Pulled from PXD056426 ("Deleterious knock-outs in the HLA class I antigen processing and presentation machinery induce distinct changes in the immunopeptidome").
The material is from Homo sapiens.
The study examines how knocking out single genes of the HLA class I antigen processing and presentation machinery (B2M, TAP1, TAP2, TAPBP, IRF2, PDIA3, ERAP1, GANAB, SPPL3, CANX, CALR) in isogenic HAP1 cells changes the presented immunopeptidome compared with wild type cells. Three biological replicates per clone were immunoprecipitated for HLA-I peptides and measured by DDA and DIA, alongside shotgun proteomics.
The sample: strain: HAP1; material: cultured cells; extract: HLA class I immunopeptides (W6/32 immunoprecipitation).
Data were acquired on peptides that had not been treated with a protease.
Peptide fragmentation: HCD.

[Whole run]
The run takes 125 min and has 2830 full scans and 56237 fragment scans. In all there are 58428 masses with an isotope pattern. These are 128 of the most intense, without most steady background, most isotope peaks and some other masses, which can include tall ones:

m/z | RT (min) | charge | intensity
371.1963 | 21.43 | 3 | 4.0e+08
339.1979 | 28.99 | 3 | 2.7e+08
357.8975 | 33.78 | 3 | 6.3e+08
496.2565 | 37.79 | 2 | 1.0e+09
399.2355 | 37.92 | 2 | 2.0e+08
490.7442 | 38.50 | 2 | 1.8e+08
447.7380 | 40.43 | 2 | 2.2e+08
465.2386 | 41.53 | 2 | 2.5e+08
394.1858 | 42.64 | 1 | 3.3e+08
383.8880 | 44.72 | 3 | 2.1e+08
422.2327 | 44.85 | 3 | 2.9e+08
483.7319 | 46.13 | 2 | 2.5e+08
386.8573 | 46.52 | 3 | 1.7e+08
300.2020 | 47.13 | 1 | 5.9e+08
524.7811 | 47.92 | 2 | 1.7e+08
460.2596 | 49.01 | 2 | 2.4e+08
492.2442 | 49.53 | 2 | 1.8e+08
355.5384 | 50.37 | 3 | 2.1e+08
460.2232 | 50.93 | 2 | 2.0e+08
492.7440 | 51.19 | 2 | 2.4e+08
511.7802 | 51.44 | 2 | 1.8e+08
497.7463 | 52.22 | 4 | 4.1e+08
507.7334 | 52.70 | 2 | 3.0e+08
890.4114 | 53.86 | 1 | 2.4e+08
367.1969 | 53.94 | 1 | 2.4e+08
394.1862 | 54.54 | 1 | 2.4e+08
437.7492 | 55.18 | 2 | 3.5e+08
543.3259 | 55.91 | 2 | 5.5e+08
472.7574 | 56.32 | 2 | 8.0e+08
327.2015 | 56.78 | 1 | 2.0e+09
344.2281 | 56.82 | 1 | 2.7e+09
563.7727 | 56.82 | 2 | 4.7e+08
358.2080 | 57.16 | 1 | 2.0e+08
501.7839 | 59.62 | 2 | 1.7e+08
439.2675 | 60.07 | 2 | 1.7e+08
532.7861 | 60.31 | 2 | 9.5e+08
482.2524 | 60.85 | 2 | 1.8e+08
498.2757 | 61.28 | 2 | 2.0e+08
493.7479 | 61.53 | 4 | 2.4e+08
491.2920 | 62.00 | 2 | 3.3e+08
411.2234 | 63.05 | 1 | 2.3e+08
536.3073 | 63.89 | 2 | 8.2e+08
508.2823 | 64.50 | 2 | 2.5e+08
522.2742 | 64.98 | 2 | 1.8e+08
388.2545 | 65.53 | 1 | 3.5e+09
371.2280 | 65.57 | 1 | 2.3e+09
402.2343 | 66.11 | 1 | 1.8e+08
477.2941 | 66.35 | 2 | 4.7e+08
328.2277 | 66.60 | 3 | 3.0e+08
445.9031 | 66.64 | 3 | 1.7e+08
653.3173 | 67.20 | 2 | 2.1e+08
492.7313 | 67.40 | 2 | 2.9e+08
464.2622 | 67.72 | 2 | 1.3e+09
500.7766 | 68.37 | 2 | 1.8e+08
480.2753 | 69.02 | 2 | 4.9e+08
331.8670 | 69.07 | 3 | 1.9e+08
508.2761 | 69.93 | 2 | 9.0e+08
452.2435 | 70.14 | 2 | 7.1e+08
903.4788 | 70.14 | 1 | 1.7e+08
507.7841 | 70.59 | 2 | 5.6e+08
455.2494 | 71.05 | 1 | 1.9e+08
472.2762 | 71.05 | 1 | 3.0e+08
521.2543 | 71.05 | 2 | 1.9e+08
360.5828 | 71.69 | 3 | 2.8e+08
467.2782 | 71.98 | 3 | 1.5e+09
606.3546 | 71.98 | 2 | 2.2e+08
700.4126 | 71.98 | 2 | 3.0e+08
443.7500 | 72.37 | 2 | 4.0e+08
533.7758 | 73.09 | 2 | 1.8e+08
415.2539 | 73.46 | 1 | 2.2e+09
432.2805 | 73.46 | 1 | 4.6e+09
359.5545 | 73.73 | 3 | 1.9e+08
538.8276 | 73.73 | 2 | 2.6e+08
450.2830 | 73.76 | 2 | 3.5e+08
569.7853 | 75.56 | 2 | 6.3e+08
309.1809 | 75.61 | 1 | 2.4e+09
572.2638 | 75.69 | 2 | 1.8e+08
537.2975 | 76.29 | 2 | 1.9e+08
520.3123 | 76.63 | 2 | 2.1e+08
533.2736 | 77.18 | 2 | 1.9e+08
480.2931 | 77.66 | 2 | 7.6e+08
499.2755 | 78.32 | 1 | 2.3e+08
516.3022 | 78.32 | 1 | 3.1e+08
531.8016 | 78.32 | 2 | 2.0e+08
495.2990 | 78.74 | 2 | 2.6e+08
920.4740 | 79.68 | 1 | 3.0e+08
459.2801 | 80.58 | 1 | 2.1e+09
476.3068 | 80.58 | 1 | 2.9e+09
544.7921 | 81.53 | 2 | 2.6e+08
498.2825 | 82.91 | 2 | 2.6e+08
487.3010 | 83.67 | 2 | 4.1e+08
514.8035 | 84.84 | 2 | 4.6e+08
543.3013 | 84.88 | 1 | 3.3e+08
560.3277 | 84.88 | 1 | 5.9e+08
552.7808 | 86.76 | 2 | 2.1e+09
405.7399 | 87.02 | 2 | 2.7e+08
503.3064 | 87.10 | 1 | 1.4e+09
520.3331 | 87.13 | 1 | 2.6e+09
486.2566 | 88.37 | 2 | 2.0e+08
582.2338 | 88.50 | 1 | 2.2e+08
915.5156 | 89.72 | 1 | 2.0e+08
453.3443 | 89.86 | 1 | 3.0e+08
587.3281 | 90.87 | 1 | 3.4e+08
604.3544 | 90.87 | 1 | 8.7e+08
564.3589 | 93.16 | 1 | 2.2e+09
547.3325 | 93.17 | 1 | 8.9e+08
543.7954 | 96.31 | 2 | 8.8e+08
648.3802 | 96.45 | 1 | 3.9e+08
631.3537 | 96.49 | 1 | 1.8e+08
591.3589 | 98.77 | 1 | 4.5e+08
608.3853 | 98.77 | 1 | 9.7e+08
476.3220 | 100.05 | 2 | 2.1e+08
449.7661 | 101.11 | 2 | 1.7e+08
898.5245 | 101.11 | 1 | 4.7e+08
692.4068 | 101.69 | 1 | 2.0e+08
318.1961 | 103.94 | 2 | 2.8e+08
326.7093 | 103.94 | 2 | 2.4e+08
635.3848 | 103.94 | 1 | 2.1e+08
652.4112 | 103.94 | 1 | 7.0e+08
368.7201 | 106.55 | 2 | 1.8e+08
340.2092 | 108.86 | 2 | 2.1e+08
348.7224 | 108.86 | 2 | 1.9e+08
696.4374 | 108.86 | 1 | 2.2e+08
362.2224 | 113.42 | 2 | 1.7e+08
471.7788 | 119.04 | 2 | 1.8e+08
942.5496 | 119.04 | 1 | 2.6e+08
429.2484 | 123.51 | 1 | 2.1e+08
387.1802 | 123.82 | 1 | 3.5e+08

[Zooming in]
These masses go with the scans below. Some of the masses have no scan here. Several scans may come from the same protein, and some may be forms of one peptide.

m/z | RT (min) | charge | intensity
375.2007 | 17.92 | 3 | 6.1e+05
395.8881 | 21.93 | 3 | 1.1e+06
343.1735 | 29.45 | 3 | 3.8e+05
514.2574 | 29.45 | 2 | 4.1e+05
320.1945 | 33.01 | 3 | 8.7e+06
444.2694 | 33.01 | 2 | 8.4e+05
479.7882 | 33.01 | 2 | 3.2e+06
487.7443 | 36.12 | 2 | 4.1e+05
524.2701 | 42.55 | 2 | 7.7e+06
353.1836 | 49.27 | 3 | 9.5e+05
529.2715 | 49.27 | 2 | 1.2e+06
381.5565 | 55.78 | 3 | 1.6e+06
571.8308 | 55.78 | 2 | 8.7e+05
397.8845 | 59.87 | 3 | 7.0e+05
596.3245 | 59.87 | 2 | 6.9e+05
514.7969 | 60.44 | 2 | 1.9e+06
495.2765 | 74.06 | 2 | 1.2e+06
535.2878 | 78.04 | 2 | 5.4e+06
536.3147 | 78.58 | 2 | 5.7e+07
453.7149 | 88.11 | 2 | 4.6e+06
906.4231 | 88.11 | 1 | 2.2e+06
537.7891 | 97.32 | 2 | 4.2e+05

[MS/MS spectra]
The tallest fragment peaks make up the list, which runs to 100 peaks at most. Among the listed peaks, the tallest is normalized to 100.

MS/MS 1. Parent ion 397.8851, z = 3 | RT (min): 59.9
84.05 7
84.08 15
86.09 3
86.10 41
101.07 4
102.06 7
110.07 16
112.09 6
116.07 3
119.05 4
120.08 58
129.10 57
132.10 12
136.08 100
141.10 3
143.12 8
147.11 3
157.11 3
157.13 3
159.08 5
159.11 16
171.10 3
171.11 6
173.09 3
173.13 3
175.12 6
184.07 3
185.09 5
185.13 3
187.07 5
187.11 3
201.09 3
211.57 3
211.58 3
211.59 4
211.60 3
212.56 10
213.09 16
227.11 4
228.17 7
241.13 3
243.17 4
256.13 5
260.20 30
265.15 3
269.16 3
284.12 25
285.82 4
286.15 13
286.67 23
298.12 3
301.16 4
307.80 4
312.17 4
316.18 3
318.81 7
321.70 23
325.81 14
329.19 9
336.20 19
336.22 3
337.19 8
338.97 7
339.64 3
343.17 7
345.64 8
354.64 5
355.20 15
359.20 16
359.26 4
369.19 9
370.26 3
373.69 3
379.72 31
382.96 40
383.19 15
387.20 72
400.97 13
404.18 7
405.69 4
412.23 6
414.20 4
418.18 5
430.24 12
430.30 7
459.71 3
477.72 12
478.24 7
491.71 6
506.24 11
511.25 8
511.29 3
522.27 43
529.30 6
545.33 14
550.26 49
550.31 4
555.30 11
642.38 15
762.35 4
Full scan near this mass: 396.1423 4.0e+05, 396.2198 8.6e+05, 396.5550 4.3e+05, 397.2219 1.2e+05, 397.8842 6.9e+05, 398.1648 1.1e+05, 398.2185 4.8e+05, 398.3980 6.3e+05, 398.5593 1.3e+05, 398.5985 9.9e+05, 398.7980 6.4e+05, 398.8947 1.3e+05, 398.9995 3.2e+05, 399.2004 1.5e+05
Sequences that fit:
1. RETYPDAVKI, 0.99
Fragment assignments: 84.05 [Imm-E-H2O], 84.08 [Imm-K-NH3], 86.10 [Imm-L/I], 102.06 [Imm-E], 112.09 [Imm-R-NH3], 132.10 [y1], 136.08 [Imm-Y], 243.17 [y2-NH3], 260.20 [y2], 284.12 [PDA internal], 286.15 [b2], 321.70 [y6(2+)], 359.20 [a3], 359.26 [y3], 369.19 [b3-H2O], 383.19 [PDAV internal], 387.20 [b3], 430.30 [y4], 511.29 [PDAVK internal], 522.27 [a4], 545.33 [y5], 550.26 [b4], 642.38 [y6], 762.35 [b6]

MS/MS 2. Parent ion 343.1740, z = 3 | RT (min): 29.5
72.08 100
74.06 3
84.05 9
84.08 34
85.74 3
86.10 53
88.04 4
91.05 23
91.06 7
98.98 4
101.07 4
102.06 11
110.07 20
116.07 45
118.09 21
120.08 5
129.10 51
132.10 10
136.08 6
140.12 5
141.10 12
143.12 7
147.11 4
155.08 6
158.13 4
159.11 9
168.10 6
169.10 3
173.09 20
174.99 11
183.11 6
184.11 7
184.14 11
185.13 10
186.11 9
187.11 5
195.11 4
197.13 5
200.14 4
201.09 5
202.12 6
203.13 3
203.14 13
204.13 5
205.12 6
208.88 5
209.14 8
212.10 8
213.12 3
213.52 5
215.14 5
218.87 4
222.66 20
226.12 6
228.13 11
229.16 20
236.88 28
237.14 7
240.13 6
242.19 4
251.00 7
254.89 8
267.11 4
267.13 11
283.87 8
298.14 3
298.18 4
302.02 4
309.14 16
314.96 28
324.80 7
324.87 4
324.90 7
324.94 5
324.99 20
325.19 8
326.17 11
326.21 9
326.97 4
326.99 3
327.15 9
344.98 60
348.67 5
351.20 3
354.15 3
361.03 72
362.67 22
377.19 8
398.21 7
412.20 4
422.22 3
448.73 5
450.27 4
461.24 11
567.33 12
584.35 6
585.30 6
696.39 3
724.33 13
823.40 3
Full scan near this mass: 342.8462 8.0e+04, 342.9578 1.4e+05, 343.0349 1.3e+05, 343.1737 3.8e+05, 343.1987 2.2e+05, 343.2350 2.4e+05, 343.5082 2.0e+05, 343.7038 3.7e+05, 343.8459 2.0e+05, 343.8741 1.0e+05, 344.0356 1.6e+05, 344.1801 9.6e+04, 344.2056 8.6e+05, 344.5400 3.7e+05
Sequences that fit:
1. KEHEEAVSV, 0.99
Fragment assignments: 72.08 [Imm-V], 84.05 [Imm-E-H2O], 84.08 [Imm-K-NH3], 102.06 [Imm-E], 110.07 [Imm-H], 118.09 [y1], 187.11 [y2-H2O], 205.12 [y2], 240.13 [b2-H2O], 327.15 [b5(2+)], 354.15 [b6-NH3(2+)], 362.67 [b6(2+)], 377.19 [b3-H2O], 412.20 [b7(2+)], 724.33 [b6], 823.40 [b7]

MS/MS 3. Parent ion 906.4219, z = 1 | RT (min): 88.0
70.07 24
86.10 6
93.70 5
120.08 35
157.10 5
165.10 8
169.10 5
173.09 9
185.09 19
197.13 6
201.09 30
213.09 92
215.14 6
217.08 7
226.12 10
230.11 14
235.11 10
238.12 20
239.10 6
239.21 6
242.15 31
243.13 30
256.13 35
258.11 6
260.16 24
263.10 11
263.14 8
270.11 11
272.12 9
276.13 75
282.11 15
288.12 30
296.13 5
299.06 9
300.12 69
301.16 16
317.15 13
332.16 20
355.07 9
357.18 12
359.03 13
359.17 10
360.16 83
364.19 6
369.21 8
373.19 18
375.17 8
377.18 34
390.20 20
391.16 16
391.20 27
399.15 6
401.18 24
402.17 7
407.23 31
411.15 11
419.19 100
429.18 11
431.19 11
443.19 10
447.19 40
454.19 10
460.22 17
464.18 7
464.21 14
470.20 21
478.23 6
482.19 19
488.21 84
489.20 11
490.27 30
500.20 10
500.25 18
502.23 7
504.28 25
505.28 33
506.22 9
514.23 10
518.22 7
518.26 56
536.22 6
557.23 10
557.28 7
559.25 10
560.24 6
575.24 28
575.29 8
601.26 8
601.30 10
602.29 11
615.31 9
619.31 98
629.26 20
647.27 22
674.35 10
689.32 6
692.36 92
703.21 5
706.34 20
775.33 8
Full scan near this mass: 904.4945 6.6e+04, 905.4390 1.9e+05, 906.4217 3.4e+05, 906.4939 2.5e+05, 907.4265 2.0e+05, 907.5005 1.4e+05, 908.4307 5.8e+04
Sequences that fit:
1. AESPDFQL, 0.98
Fragment assignments: 70.07 [Imm-P], 86.10 [Imm-L/I], 120.08 [Imm-F], 173.09 [a2], 201.09 [b2], 242.15 [y2-H2O], 260.16 [y2], 282.11 [SPD-H2O internal], 288.12 [b3], 300.12 [SPD internal], 360.16 [PDF internal], 391.16 [DFQ internal], 407.23 [y3], 447.19 [SPDF internal], 482.19 [b5-H2O], 488.21 [PDFQ internal], 500.20 [b5], 601.30 [y5-H2O], 602.29 [y5-NH3], 619.31 [y5], 629.26 [b6-H2O], 647.27 [b6], 689.32 [y6-NH3], 706.34 [y6], 775.33 [b7]

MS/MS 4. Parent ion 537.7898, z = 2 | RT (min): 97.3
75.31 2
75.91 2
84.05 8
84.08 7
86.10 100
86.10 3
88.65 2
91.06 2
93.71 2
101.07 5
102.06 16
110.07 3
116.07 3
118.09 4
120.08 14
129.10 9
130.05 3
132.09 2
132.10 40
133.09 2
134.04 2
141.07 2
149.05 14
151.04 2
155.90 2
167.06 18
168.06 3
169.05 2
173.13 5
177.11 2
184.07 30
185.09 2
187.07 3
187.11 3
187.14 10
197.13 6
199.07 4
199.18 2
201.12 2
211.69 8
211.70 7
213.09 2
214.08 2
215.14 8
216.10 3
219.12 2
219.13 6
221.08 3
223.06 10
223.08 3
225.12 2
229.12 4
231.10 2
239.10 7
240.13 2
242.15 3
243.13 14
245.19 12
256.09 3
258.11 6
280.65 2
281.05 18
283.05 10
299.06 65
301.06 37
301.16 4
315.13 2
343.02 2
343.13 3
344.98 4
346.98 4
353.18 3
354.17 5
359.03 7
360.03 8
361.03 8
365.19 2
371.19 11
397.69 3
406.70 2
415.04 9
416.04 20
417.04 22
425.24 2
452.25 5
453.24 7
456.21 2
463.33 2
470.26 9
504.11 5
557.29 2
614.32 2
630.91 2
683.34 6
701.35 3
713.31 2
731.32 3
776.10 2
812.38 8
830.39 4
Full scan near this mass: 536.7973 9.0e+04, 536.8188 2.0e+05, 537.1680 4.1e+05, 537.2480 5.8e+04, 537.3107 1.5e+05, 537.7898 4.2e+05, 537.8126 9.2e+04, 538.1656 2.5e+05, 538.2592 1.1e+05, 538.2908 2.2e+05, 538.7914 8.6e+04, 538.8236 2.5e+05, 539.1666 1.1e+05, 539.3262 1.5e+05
Sequences that fit:
1. QELVSGSELL, 0.99
Fragment assignments: 84.05 [Imm-E-H2O], 86.10 [Imm-L/I], 101.07 [a1], 102.06 [Imm-E], 132.10 [y1], 245.19 [y2], 258.11 [b2], 353.18 [b3-H2O], 354.17 [b3-NH3], 371.19 [b3], 452.25 [b4-H2O], 453.24 [b4-NH3], 470.26 [b4], 557.29 [b5], 614.32 [b6], 683.34 [b7-H2O], 701.35 [b7], 812.38 [b8-H2O], 830.39 [b8]

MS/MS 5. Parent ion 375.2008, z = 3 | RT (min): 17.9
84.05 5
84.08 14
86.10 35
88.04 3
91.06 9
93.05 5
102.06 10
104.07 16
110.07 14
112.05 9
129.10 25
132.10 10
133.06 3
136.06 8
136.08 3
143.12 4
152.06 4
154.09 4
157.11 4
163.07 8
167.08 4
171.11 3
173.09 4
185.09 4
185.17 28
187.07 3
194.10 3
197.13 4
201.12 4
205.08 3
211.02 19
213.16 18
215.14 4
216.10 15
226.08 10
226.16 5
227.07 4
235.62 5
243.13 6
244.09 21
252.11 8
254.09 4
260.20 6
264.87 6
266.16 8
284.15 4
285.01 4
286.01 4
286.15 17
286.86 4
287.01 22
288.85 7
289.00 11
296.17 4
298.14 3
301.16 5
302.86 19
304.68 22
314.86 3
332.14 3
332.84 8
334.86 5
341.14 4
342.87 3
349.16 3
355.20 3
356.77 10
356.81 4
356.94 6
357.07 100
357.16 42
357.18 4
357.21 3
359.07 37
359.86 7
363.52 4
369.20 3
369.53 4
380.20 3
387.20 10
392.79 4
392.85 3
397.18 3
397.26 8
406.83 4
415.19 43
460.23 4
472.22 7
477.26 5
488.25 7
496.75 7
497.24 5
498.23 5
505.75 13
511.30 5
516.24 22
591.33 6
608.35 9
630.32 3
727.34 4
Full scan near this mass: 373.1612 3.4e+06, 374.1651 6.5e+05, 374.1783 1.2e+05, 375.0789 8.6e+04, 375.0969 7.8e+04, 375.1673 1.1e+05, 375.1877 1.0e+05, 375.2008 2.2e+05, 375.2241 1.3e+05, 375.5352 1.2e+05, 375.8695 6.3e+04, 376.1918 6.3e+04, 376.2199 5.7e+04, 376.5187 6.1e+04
Sequences that fit:
1. REETPNHKL, 0.99
Fragment assignments: 84.05 [Imm-E-H2O], 84.08 [Imm-K-NH3], 86.10 [Imm-L/I], 102.06 [Imm-E], 110.07 [Imm-H], 132.10 [y1], 260.20 [y2], 286.15 [b2], 296.17 [y5-NH3(2+)], 304.68 [y5(2+)], 349.16 [PNH internal], 355.20 [y6(2+)], 369.20 [precursor-H2O(3+)], 369.53 [precursor-NH3(3+)], 380.20 [NHK internal], 387.20 [a3], 397.18 [b3-H2O], 397.26 [y3], 415.19 [b3], 477.26 [PNHK internal], 488.25 [a4], 496.75 [b8(2+)], 498.23 [b4-H2O], 511.30 [y4], 516.24 [b4], 591.33 [y5-NH3], 608.35 [y5], 727.34 [b6]

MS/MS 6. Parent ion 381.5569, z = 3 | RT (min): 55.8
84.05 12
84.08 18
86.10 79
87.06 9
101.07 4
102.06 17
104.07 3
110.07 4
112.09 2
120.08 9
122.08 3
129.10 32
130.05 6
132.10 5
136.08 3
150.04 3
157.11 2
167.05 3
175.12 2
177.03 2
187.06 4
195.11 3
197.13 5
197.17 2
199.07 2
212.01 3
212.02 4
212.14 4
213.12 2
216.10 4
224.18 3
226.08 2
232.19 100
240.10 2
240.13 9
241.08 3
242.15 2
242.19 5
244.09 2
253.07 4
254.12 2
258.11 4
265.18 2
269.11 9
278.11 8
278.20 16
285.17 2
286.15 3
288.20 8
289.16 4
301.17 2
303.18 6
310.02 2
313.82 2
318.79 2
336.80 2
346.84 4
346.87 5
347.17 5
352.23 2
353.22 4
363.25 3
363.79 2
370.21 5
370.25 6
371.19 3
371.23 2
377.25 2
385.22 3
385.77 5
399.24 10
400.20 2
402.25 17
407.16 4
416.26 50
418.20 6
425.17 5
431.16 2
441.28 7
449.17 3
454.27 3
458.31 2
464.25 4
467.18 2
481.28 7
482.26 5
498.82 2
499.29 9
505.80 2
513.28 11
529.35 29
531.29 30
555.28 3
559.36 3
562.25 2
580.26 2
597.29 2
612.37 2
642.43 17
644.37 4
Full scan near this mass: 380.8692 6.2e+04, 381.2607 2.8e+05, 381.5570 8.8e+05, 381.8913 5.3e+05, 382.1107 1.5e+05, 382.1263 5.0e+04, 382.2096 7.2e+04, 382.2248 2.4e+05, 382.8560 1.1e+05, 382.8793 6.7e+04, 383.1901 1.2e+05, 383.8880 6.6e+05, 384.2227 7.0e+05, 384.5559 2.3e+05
Sequences that fit:
1. NEEKIIQRL, 0.99
Fragment assignments: 84.05 [Imm-E-H2O], 84.08 [Imm-K-NH3], 86.10 [Imm-L/I], 87.06 [a1], 101.07 [Imm-Q], 102.06 [Imm-E], 112.09 [Imm-R-NH3], 132.10 [y1], 216.10 [a2], 226.08 [b2-H2O], 244.09 [b2], 265.18 [y4(2+)], 288.20 [y2], 353.22 [EKI-H2O internal], 371.23 [EKI internal], 377.25 [y6-NH3(2+)], 385.77 [y6(2+)], 399.24 [y3-NH3], 416.26 [y3], 441.28 [y7-H2O(2+)], 505.80 [y8-H2O(2+)], 529.35 [y4], 597.29 [b5-NH3], 642.43 [y5]
Probable co-eluting peptide: KLQELENRL [z=3] - 242.19 [b2], 370.25 [b3], 402.25 [y3], 499.29 [b4], 531.29 [y4], 612.37 [b5], 644.37 [y5]

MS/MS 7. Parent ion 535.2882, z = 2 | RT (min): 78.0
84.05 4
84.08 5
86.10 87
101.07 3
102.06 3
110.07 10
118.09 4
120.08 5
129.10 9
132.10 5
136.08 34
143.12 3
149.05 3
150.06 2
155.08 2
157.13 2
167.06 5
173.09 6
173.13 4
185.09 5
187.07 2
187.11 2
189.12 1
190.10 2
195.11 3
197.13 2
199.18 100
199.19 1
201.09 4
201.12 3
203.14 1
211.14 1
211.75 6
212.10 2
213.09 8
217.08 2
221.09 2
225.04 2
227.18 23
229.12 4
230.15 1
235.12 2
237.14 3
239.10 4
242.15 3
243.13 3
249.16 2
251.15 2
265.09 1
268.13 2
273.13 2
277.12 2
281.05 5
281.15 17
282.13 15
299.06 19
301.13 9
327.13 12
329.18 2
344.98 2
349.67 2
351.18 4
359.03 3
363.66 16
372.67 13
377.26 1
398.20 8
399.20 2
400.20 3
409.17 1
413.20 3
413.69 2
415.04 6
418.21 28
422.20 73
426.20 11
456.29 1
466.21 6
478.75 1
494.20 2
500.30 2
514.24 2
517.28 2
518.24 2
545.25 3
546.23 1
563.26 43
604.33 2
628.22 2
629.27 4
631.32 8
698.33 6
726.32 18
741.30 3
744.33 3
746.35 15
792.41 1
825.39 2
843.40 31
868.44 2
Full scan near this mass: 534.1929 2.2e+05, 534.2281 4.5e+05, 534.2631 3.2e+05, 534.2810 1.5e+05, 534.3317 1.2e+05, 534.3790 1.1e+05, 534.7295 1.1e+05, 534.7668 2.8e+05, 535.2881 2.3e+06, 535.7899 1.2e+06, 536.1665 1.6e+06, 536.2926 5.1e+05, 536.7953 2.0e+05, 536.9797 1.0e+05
Sequences that fit:
1. LLPDNVHYV, 0.99
Fragment assignments: 86.10 [Imm-L/I], 110.07 [Imm-H], 118.09 [y1], 136.08 [Imm-Y], 185.09 [PD-CO internal], 199.18 [a2], 211.14 [LP internal], 213.09 [PD internal], 227.18 [b2], 237.14 [VH internal], 273.13 [HY-CO internal], 281.15 [y2], 301.13 [HY internal], 327.13 [PDN internal], 351.18 [NVH internal], 400.20 [y3-H2O], 413.20 [y7-H2O(2+)], 413.69 [y7-NH3(2+)], 418.21 [y3], 422.20 [y7(2+)], 426.20 [PDNV internal], 466.21 [DNVH internal], 478.75 [y8(2+)], 514.24 [NVHY internal], 517.28 [y4], 563.26 [PDNVH internal], 631.32 [y5], 726.32 [PDNVHY internal], 746.35 [y6], 825.39 [y7-H2O], 843.40 [y7]

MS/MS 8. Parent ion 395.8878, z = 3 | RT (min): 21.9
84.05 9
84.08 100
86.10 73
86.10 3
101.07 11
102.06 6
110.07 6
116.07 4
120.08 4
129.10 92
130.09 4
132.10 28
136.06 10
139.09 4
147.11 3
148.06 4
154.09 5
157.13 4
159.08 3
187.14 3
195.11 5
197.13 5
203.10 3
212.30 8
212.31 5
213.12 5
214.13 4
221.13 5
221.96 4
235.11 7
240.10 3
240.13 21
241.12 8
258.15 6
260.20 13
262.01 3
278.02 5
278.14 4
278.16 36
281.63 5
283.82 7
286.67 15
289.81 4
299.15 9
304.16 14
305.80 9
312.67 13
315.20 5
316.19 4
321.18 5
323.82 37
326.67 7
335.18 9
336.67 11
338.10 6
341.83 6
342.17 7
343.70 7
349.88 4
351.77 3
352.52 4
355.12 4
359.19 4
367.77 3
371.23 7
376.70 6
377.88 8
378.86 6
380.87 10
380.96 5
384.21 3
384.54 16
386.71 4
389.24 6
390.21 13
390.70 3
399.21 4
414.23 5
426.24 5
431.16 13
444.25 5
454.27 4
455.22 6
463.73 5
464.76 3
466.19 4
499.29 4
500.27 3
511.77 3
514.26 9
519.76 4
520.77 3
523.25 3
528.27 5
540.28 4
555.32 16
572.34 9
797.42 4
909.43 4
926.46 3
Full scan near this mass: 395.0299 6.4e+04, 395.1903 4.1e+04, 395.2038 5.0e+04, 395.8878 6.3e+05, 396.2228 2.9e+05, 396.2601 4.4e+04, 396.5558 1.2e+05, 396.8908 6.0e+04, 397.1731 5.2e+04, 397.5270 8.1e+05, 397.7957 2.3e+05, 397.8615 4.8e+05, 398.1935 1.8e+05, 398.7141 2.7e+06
Sequences that fit:
1. KELNEKQPSL, 0.98
Fragment assignments: 84.05 [Imm-E-H2O], 84.08 [Imm-K-NH3], 86.10 [Imm-L/I], 101.07 [Imm-Q], 102.06 [Imm-E], 132.10 [y1], 240.13 [b2-H2O], 241.12 [b2-NH3], 258.15 [b2], 278.16 [y5-NH3(2+)], 286.67 [y5(2+)], 299.15 [b5-NH3(2+)], 316.19 [y3], 371.23 [b3], 390.21 [precursor-NH3(3+)], 399.21 [y7-H2O(2+)], 426.24 [y4-H2O], 444.25 [y4], 464.76 [y8(2+)], 520.77 [y9-NH3(2+)], 555.32 [y5-NH3], 572.34 [y5], 797.42 [y7-H2O]

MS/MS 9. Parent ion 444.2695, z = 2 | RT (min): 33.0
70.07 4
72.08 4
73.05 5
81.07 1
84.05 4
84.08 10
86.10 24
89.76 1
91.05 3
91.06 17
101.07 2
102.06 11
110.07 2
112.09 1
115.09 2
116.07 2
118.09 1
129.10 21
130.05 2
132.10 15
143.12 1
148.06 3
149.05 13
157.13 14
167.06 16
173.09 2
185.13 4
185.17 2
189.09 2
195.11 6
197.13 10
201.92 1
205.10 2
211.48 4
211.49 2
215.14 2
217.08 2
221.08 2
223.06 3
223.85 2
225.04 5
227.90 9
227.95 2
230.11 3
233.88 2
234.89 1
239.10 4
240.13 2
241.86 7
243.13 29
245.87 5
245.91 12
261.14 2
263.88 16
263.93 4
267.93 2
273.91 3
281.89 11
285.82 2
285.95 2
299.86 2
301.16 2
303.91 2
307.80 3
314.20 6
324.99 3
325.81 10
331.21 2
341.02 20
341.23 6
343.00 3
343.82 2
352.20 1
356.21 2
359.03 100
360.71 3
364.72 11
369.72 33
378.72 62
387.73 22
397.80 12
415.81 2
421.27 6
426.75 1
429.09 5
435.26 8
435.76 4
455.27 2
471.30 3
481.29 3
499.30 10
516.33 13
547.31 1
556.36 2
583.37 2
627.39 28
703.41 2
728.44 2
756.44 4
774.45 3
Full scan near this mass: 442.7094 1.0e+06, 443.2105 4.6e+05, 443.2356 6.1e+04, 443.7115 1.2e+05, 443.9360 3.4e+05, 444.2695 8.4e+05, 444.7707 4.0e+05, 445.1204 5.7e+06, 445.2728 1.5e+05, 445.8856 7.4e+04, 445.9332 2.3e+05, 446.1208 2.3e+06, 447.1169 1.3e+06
Sequences that fit:
1. AIRGTKEL, 0.90
Fragment assignments: 84.05 [Imm-E-H2O], 84.08 [Imm-K-NH3], 86.10 [Imm-L/I], 102.06 [Imm-E], 112.09 [Imm-R-NH3], 132.10 [y1], 157.13 [a2], 185.13 [b2], 243.13 [y2-H2O], 261.14 [y2], 314.20 [b6(2+)], 341.23 [b3], 369.72 [b7-H2O(2+)], 378.72 [b7(2+)], 435.26 [precursor-H2O(2+)], 435.76 [precursor-NH3(2+)], 471.30 [a5], 481.29 [b5-H2O], 499.30 [b5], 547.31 [y5], 627.39 [b6], 703.41 [y6], 756.44 [b7]

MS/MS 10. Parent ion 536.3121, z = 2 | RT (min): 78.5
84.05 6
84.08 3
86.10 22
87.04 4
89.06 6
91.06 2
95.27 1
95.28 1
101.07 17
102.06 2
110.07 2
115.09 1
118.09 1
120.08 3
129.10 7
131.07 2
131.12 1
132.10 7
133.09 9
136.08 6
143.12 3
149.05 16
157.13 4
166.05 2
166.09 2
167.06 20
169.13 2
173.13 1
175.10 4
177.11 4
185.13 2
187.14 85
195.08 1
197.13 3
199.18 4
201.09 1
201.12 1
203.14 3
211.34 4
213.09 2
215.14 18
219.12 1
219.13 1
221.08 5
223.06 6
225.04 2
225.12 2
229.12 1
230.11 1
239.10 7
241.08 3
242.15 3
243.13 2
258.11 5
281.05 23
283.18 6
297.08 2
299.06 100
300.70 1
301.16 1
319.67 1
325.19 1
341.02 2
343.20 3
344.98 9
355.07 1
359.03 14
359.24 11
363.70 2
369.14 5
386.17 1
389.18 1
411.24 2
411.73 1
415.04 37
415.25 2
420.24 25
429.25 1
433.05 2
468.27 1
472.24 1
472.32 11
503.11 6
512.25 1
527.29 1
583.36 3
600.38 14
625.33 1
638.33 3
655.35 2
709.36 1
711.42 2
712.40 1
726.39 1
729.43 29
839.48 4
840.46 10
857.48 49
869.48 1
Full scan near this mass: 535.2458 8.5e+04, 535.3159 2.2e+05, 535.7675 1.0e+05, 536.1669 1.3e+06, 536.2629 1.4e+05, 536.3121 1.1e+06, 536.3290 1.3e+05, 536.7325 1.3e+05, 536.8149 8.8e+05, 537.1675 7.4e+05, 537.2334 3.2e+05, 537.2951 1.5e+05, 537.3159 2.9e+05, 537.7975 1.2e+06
Sequences that fit:
1. TLQEQLRAL, 0.99
Fragment assignments: 84.05 [Imm-E-H2O], 86.10 [Imm-L/I], 101.07 [Imm-Q], 102.06 [Imm-E], 132.10 [y1], 185.13 [y2-H2O], 187.14 [a2], 197.13 [b2-H2O], 203.14 [y2], 215.14 [b2], 230.11 [QE-CO internal], 242.15 [LQ internal], 258.11 [QE internal], 300.70 [y5(2+)], 325.19 [b3-H2O], 343.20 [b3], 359.24 [y3], 386.17 [QEQ internal], 420.24 [y7-H2O(2+)], 429.25 [y7(2+)], 472.24 [b4], 472.32 [y4], 527.29 [EQLR internal], 583.36 [y5-NH3], 600.38 [y5], 711.42 [y6-H2O], 712.40 [y6-NH3], 729.43 [y6], 839.48 [y7-H2O], 840.46 [y7-NH3], 857.48 [y7], 869.48 [b7]

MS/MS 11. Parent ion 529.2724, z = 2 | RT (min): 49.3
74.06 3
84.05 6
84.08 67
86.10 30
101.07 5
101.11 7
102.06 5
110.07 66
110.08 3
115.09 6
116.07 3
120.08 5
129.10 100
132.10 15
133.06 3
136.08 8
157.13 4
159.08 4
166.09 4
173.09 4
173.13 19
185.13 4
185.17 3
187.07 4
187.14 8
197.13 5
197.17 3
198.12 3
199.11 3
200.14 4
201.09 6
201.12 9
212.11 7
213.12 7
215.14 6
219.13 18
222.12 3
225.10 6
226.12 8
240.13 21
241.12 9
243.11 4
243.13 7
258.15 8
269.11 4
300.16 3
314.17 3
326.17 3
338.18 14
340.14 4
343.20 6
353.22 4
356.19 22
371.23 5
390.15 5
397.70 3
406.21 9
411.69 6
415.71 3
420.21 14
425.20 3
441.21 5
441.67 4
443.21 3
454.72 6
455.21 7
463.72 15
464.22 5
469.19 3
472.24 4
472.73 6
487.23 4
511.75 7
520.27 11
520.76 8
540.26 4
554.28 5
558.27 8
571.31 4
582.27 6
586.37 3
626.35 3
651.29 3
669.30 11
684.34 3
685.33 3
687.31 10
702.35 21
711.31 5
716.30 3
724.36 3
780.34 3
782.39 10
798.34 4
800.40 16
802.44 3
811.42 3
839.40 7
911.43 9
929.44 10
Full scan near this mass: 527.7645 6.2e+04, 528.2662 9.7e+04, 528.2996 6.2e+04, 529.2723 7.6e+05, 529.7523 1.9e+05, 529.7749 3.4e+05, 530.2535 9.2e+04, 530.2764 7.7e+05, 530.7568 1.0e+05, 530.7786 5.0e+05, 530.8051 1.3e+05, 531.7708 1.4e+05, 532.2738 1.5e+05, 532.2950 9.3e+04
Sequences that fit:
1. KEIEAMHSL, 0.99
Fragment assignments: 84.05 [Imm-E-H2O], 84.08 [Imm-K-NH3], 86.10 [Imm-L/I], 101.11 [a1], 102.06 [Imm-E], 110.07 [Imm-H], 132.10 [y1], 173.09 [EA-CO internal], 201.09 [EA internal], 201.12 [y2-H2O], 215.14 [EI-CO internal], 219.13 [y2], 225.10 [HS internal], 240.13 [b2-H2O], 241.12 [b2-NH3], 243.13 [EI internal], 258.15 [b2], 269.11 [MH internal], 314.17 [IEA internal], 338.18 [y3-H2O], 340.14 [AMH internal], 353.22 [b3-H2O], 356.19 [y3], 371.23 [b3], 411.69 [b7-NH3(2+)], 420.21 [b7(2+)], 443.21 [EIEA internal], 454.72 [b8-H2O(2+)], 455.21 [b8-NH3(2+)], 463.72 [b8(2+)], 469.19 [EAMH internal], 487.23 [y4], 520.27 [precursor-H2O(2+)], 520.76 [precursor-NH3(2+)], 540.26 [y5-H2O], 554.28 [b5-NH3], 558.27 [y5], 571.31 [b5], 669.30 [y6-H2O], 684.34 [b6-H2O], 685.33 [b6-NH3], 687.31 [y6], 702.35 [b6], 782.39 [y7-H2O], 800.40 [y7], 811.42 [a7], 839.40 [b7], 911.43 [y8-H2O], 929.44 [y8]

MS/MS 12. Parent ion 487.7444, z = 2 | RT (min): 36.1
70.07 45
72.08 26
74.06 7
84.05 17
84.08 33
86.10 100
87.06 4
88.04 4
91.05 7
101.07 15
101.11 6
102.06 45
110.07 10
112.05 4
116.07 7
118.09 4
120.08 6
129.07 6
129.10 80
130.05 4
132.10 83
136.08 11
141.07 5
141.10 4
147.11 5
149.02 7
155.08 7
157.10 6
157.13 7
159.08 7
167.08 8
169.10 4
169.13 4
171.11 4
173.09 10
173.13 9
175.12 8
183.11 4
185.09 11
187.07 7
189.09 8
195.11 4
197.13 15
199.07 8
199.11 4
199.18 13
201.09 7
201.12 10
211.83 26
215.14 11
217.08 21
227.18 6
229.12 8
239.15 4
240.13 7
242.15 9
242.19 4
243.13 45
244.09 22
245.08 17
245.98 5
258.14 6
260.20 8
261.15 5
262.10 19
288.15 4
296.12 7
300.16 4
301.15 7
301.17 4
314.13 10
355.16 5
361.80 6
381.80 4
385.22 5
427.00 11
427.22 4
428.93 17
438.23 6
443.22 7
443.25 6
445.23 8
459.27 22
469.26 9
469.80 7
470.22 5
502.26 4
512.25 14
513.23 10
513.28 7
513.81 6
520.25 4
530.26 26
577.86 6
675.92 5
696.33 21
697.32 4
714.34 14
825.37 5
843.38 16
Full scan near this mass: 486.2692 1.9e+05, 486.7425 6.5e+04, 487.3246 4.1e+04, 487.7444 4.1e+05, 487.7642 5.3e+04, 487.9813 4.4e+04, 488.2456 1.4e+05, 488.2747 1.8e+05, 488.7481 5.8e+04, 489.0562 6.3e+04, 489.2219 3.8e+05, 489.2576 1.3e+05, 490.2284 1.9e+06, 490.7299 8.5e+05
Sequences that fit:
1. KENASPSEL, 0.99
Fragment assignments: 70.07 [Imm-P], 84.05 [Imm-E-H2O], 84.08 [Imm-K-NH3], 86.10 [Imm-L/I], 87.06 [Imm-N], 101.11 [a1], 102.06 [Imm-E], 132.10 [y1], 240.13 [b2-H2O], 243.13 [y2-H2O], 258.14 [b2], 261.15 [y2], 296.12 [PSE-H2O internal], 314.13 [PSE internal], 355.16 [b3-NH3], 427.22 [y4-H2O], 443.22 [b4], 445.23 [y4], 502.26 [a5], 512.25 [b5-H2O], 513.23 [b5-NH3], 530.26 [b5], 696.33 [b7-H2O], 697.32 [b7-NH3], 714.34 [b7], 825.37 [b8-H2O], 843.38 [b8]

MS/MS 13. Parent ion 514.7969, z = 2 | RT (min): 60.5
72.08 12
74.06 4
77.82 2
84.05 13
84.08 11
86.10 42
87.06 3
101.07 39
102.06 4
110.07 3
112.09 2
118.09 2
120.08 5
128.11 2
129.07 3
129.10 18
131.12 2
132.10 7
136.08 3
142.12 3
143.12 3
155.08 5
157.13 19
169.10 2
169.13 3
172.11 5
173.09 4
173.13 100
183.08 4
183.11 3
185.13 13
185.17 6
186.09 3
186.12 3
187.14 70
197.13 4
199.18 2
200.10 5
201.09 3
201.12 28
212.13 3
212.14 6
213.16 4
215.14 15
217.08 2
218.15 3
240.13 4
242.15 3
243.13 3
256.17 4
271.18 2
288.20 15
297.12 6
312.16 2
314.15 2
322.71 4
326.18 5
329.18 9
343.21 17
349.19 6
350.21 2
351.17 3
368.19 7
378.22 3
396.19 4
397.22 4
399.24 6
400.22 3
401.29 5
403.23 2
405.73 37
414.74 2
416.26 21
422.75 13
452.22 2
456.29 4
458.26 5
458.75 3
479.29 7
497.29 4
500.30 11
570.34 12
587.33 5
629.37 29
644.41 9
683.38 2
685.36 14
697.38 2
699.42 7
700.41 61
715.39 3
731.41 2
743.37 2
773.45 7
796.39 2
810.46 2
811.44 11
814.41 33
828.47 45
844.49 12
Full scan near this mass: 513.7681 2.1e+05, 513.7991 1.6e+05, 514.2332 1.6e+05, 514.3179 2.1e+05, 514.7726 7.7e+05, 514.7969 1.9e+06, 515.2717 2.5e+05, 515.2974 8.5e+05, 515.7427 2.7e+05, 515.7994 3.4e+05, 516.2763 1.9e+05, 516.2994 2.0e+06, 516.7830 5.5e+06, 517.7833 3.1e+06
Sequences that fit:
1. SLQANVQRL, 0.99
Fragment assignments: 72.08 [Imm-V], 84.05 [Imm-Q-NH3], 86.10 [Imm-L/I], 87.06 [Imm-N], 101.07 [Imm-Q], 112.09 [Imm-R-NH3], 132.10 [y1], 172.11 [QA-CO internal], 173.13 [a2], 183.11 [b2-H2O], 186.09 [AN internal], 200.10 [QA internal], 201.12 [b2], 242.15 [LQ internal], 271.18 [y2-NH3], 288.20 [y2], 312.16 [b3-NH3], 314.15 [QAN internal], 329.18 [b3], 399.24 [y3-NH3], 400.22 [b4], 414.74 [y7(2+)], 416.26 [y3], 629.37 [y5], 683.38 [y6-NH3], 700.41 [y6], 811.44 [y7-NH3], 828.47 [y7]

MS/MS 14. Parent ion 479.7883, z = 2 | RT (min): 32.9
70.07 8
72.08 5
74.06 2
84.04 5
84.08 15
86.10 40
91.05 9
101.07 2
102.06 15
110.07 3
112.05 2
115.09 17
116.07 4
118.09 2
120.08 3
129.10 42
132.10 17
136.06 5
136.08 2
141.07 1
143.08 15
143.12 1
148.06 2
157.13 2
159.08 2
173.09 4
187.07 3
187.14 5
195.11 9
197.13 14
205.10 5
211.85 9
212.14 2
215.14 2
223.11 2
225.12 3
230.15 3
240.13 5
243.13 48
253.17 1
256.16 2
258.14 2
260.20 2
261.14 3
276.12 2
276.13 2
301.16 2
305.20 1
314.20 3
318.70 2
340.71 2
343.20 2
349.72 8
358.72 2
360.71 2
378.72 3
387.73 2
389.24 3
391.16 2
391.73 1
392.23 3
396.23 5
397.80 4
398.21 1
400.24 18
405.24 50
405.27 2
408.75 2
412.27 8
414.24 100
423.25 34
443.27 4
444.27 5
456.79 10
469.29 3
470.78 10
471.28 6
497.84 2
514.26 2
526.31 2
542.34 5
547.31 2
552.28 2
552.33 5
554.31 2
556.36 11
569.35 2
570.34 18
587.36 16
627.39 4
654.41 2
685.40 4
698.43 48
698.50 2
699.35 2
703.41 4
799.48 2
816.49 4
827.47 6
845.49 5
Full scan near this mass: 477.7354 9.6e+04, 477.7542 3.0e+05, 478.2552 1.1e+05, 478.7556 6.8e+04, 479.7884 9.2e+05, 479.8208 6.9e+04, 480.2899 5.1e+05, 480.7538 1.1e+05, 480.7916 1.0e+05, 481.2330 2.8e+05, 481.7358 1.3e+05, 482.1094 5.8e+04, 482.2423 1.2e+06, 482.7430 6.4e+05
Against scan 9, this peptide measures about 71.04 Da heavier. Shared peaks include that scan's y1, y2, y5 and y6. Moved by the same mass, divided by the ion's charge: that scan's b2 to 256.16 (b3 here), b3 to 412.27 (b4 here), b5 to 570.34 (b6 here), b6 to 698.43 (b7 here), b6(2+) to 349.72 (b7(2+) here).
Sequences that fit:
1. AAIRGTKEL, 0.99
Fragment assignments: 74.06 [Imm-T], 84.04 [Imm-E-H2O], 84.08 [Imm-K-NH3], 86.10 [Imm-L/I], 102.06 [Imm-E], 115.09 [a2], 132.10 [y1], 141.07 [GT-H2O internal], 143.08 [b2], 159.08 [GT internal], 212.14 [TK-H2O internal], 230.15 [TK internal], 240.13 [KE-H2O internal], 243.13 [y2-H2O], 256.16 [b3], 258.14 [KE internal], 261.14 [y2], 340.71 [b7-H2O(2+)], 343.20 [y6-H2O(2+)], 349.72 [b7(2+)], 389.24 [y3], 405.24 [b8-H2O(2+)], 408.75 [y7(2+)], 412.27 [b4], 414.24 [b8(2+)], 443.27 [RGTK internal], 444.27 [y8(2+)], 469.29 [b5], 470.78 [precursor-H2O(2+)], 471.28 [precursor-NH3(2+)], 542.34 [a6], 547.31 [y5], 552.33 [b6-H2O], 570.34 [b6], 685.40 [y6-H2O], 698.43 [b7], 703.41 [y6], 799.48 [a8], 816.49 [y7], 827.47 [b8]

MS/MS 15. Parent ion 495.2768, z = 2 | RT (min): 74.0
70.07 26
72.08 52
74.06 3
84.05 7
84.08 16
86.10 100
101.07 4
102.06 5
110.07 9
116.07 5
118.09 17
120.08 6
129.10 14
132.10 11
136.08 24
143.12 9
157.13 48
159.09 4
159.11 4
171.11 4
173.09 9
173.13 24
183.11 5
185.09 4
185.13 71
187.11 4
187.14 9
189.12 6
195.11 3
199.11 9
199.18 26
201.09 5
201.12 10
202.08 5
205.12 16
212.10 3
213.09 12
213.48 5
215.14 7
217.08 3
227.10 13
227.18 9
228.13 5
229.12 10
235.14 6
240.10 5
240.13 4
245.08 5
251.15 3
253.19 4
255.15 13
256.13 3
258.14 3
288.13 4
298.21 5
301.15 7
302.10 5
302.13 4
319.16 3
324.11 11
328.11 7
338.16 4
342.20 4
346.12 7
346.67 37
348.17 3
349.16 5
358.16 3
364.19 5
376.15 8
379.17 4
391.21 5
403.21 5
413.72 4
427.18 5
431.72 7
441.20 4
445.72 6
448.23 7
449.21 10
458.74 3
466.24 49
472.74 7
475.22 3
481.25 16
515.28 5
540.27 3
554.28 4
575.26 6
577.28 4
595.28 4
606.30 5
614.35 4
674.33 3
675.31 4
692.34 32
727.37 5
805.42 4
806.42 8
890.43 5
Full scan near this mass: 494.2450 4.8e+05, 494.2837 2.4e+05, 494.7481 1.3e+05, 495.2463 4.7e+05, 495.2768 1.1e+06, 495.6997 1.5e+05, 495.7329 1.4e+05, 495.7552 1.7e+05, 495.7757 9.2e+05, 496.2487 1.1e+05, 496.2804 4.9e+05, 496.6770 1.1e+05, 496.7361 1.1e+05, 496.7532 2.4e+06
Sequences that fit:
1. ALLPEPNHV, 0.99
Fragment assignments: 70.07 [Imm-P], 72.08 [Imm-V], 84.05 [Imm-E-H2O], 86.10 [Imm-L/I], 102.06 [Imm-E], 110.07 [Imm-H], 118.09 [y1], 157.13 [a2], 185.13 [b2], 199.11 [PE-CO internal], 199.18 [LL-CO internal], 212.10 [PN internal], 227.10 [PE internal], 227.18 [LL internal], 255.15 [y2], 298.21 [b3], 338.16 [y6-NH3(2+)], 346.67 [y6(2+)], 349.16 [PNH internal], 403.21 [y7(2+)], 448.23 [y4-H2O], 449.21 [y4-NH3], 466.24 [y4], 575.26 [PEPNH internal], 577.28 [y5-H2O], 595.28 [y5], 674.33 [y6-H2O], 675.31 [y6-NH3], 692.34 [y6], 805.42 [y7]

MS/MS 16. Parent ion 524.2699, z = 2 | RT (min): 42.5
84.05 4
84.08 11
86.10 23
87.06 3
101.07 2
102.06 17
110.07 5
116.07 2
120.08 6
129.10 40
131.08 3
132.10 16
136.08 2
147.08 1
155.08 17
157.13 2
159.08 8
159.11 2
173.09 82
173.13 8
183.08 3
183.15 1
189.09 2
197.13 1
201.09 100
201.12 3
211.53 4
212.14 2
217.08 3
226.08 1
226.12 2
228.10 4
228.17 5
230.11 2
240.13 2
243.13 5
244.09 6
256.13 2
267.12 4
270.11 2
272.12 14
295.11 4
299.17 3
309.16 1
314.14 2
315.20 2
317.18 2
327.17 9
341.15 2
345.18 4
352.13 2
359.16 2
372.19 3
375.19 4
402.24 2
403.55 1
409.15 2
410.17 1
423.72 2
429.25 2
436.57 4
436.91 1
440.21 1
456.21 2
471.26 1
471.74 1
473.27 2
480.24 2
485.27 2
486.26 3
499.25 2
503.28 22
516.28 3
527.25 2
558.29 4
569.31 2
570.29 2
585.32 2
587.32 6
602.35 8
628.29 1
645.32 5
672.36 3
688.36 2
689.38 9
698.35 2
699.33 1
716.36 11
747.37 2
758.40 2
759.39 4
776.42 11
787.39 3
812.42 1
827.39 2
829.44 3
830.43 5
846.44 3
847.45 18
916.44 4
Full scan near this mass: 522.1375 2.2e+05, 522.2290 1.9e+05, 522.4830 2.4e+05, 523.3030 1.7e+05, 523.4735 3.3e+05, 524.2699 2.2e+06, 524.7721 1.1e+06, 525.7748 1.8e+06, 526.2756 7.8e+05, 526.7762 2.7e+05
Sequences that fit:
1. AEASSVKNEL, 0.99
Fragment assignments: 84.05 [Imm-E-H2O], 84.08 [Imm-K-NH3], 86.10 [Imm-L/I], 87.06 [Imm-N], 102.06 [Imm-E], 131.08 [AS-CO internal], 132.10 [y1], 159.08 [AS internal], 173.09 [a2], 183.08 [b2-H2O], 201.09 [b2], 226.08 [NE-H2O internal], 228.17 [VK internal], 243.13 [y2-H2O], 244.09 [NE internal], 272.12 [b3], 315.20 [SVK internal], 341.15 [b4-H2O], 345.18 [ASSV internal], 359.16 [b4], 372.19 [KNE internal], 375.19 [y3], 402.24 [SSVK internal], 429.25 [SVKN internal], 471.26 [VKNE internal], 485.27 [y4-H2O], 486.26 [y4-NH3], 503.28 [y4], 527.25 [b6-H2O], 585.32 [y5-NH3], 602.35 [y5], 672.36 [y6-NH3], 689.38 [y6], 758.40 [y7-H2O], 759.39 [y7-NH3], 776.42 [y7], 787.39 [b8], 829.44 [y8-H2O], 830.43 [y8-NH3], 847.45 [y8], 916.44 [b9]

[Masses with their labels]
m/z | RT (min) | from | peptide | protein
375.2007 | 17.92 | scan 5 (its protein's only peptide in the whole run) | REETPNHKL | PCDH11X (or a close relative) (rests on one peptide)
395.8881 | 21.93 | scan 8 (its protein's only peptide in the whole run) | KELNEKQPSL | CLHC1 (rests on one peptide)
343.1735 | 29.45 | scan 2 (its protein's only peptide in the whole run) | KEHEEAVSV | MTAP (rests on one peptide)
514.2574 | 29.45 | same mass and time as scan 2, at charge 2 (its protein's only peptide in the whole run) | KEHEEAVSV | MTAP (rests on one peptide)
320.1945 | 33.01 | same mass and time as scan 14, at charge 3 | AAIRGTKEL | SPSB3
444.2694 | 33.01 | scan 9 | AIRGTKEL | SPSB3
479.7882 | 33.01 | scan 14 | AAIRGTKEL | SPSB3
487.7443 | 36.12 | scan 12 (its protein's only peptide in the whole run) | KENASPSEL | RET (rests on one peptide)
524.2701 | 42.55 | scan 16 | AEASSVKNEL | CHD7
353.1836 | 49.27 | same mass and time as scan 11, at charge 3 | KEIEAMHSL | KDM5A
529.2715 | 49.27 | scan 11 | KEIEAMHSL | KDM5A
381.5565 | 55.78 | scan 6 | NEEKIIQRL | PPP6R3
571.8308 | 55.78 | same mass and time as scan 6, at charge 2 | NEEKIIQRL | PPP6R3
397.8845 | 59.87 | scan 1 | RETYPDAVKI | NSMCE1
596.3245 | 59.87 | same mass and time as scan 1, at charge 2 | RETYPDAVKI | NSMCE1
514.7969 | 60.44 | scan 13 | SLQANVQRL | RPL13
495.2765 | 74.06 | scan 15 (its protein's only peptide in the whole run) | ALLPEPNHV | PRKAB1 (or a close relative) (rests on one peptide)
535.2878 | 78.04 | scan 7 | LLPDNVHYV | MTREX
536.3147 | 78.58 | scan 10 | TLQEQLRAL | TOP1MT
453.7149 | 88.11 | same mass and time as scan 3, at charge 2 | AESPDFQL | CHD7
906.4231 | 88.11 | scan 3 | AESPDFQL | CHD7
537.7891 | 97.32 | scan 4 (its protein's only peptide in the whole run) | QELVSGSELL | SIN3B (rests on one peptide)

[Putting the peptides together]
- Scans 3 and 16: 2 peptides of Chromodomain-helicase-DNA-binding protein 7 (CHD7, Q9P2D1). These scans cover residues 1275-1282 and 2209-2218 of its 2997 residues.
- Scans 9 and 14: 2 peptides of SPRY domain-containing SOCS box protein 3 (SPSB3, Q6PJ21). These scans cover residues 136-144 of its 355 residues.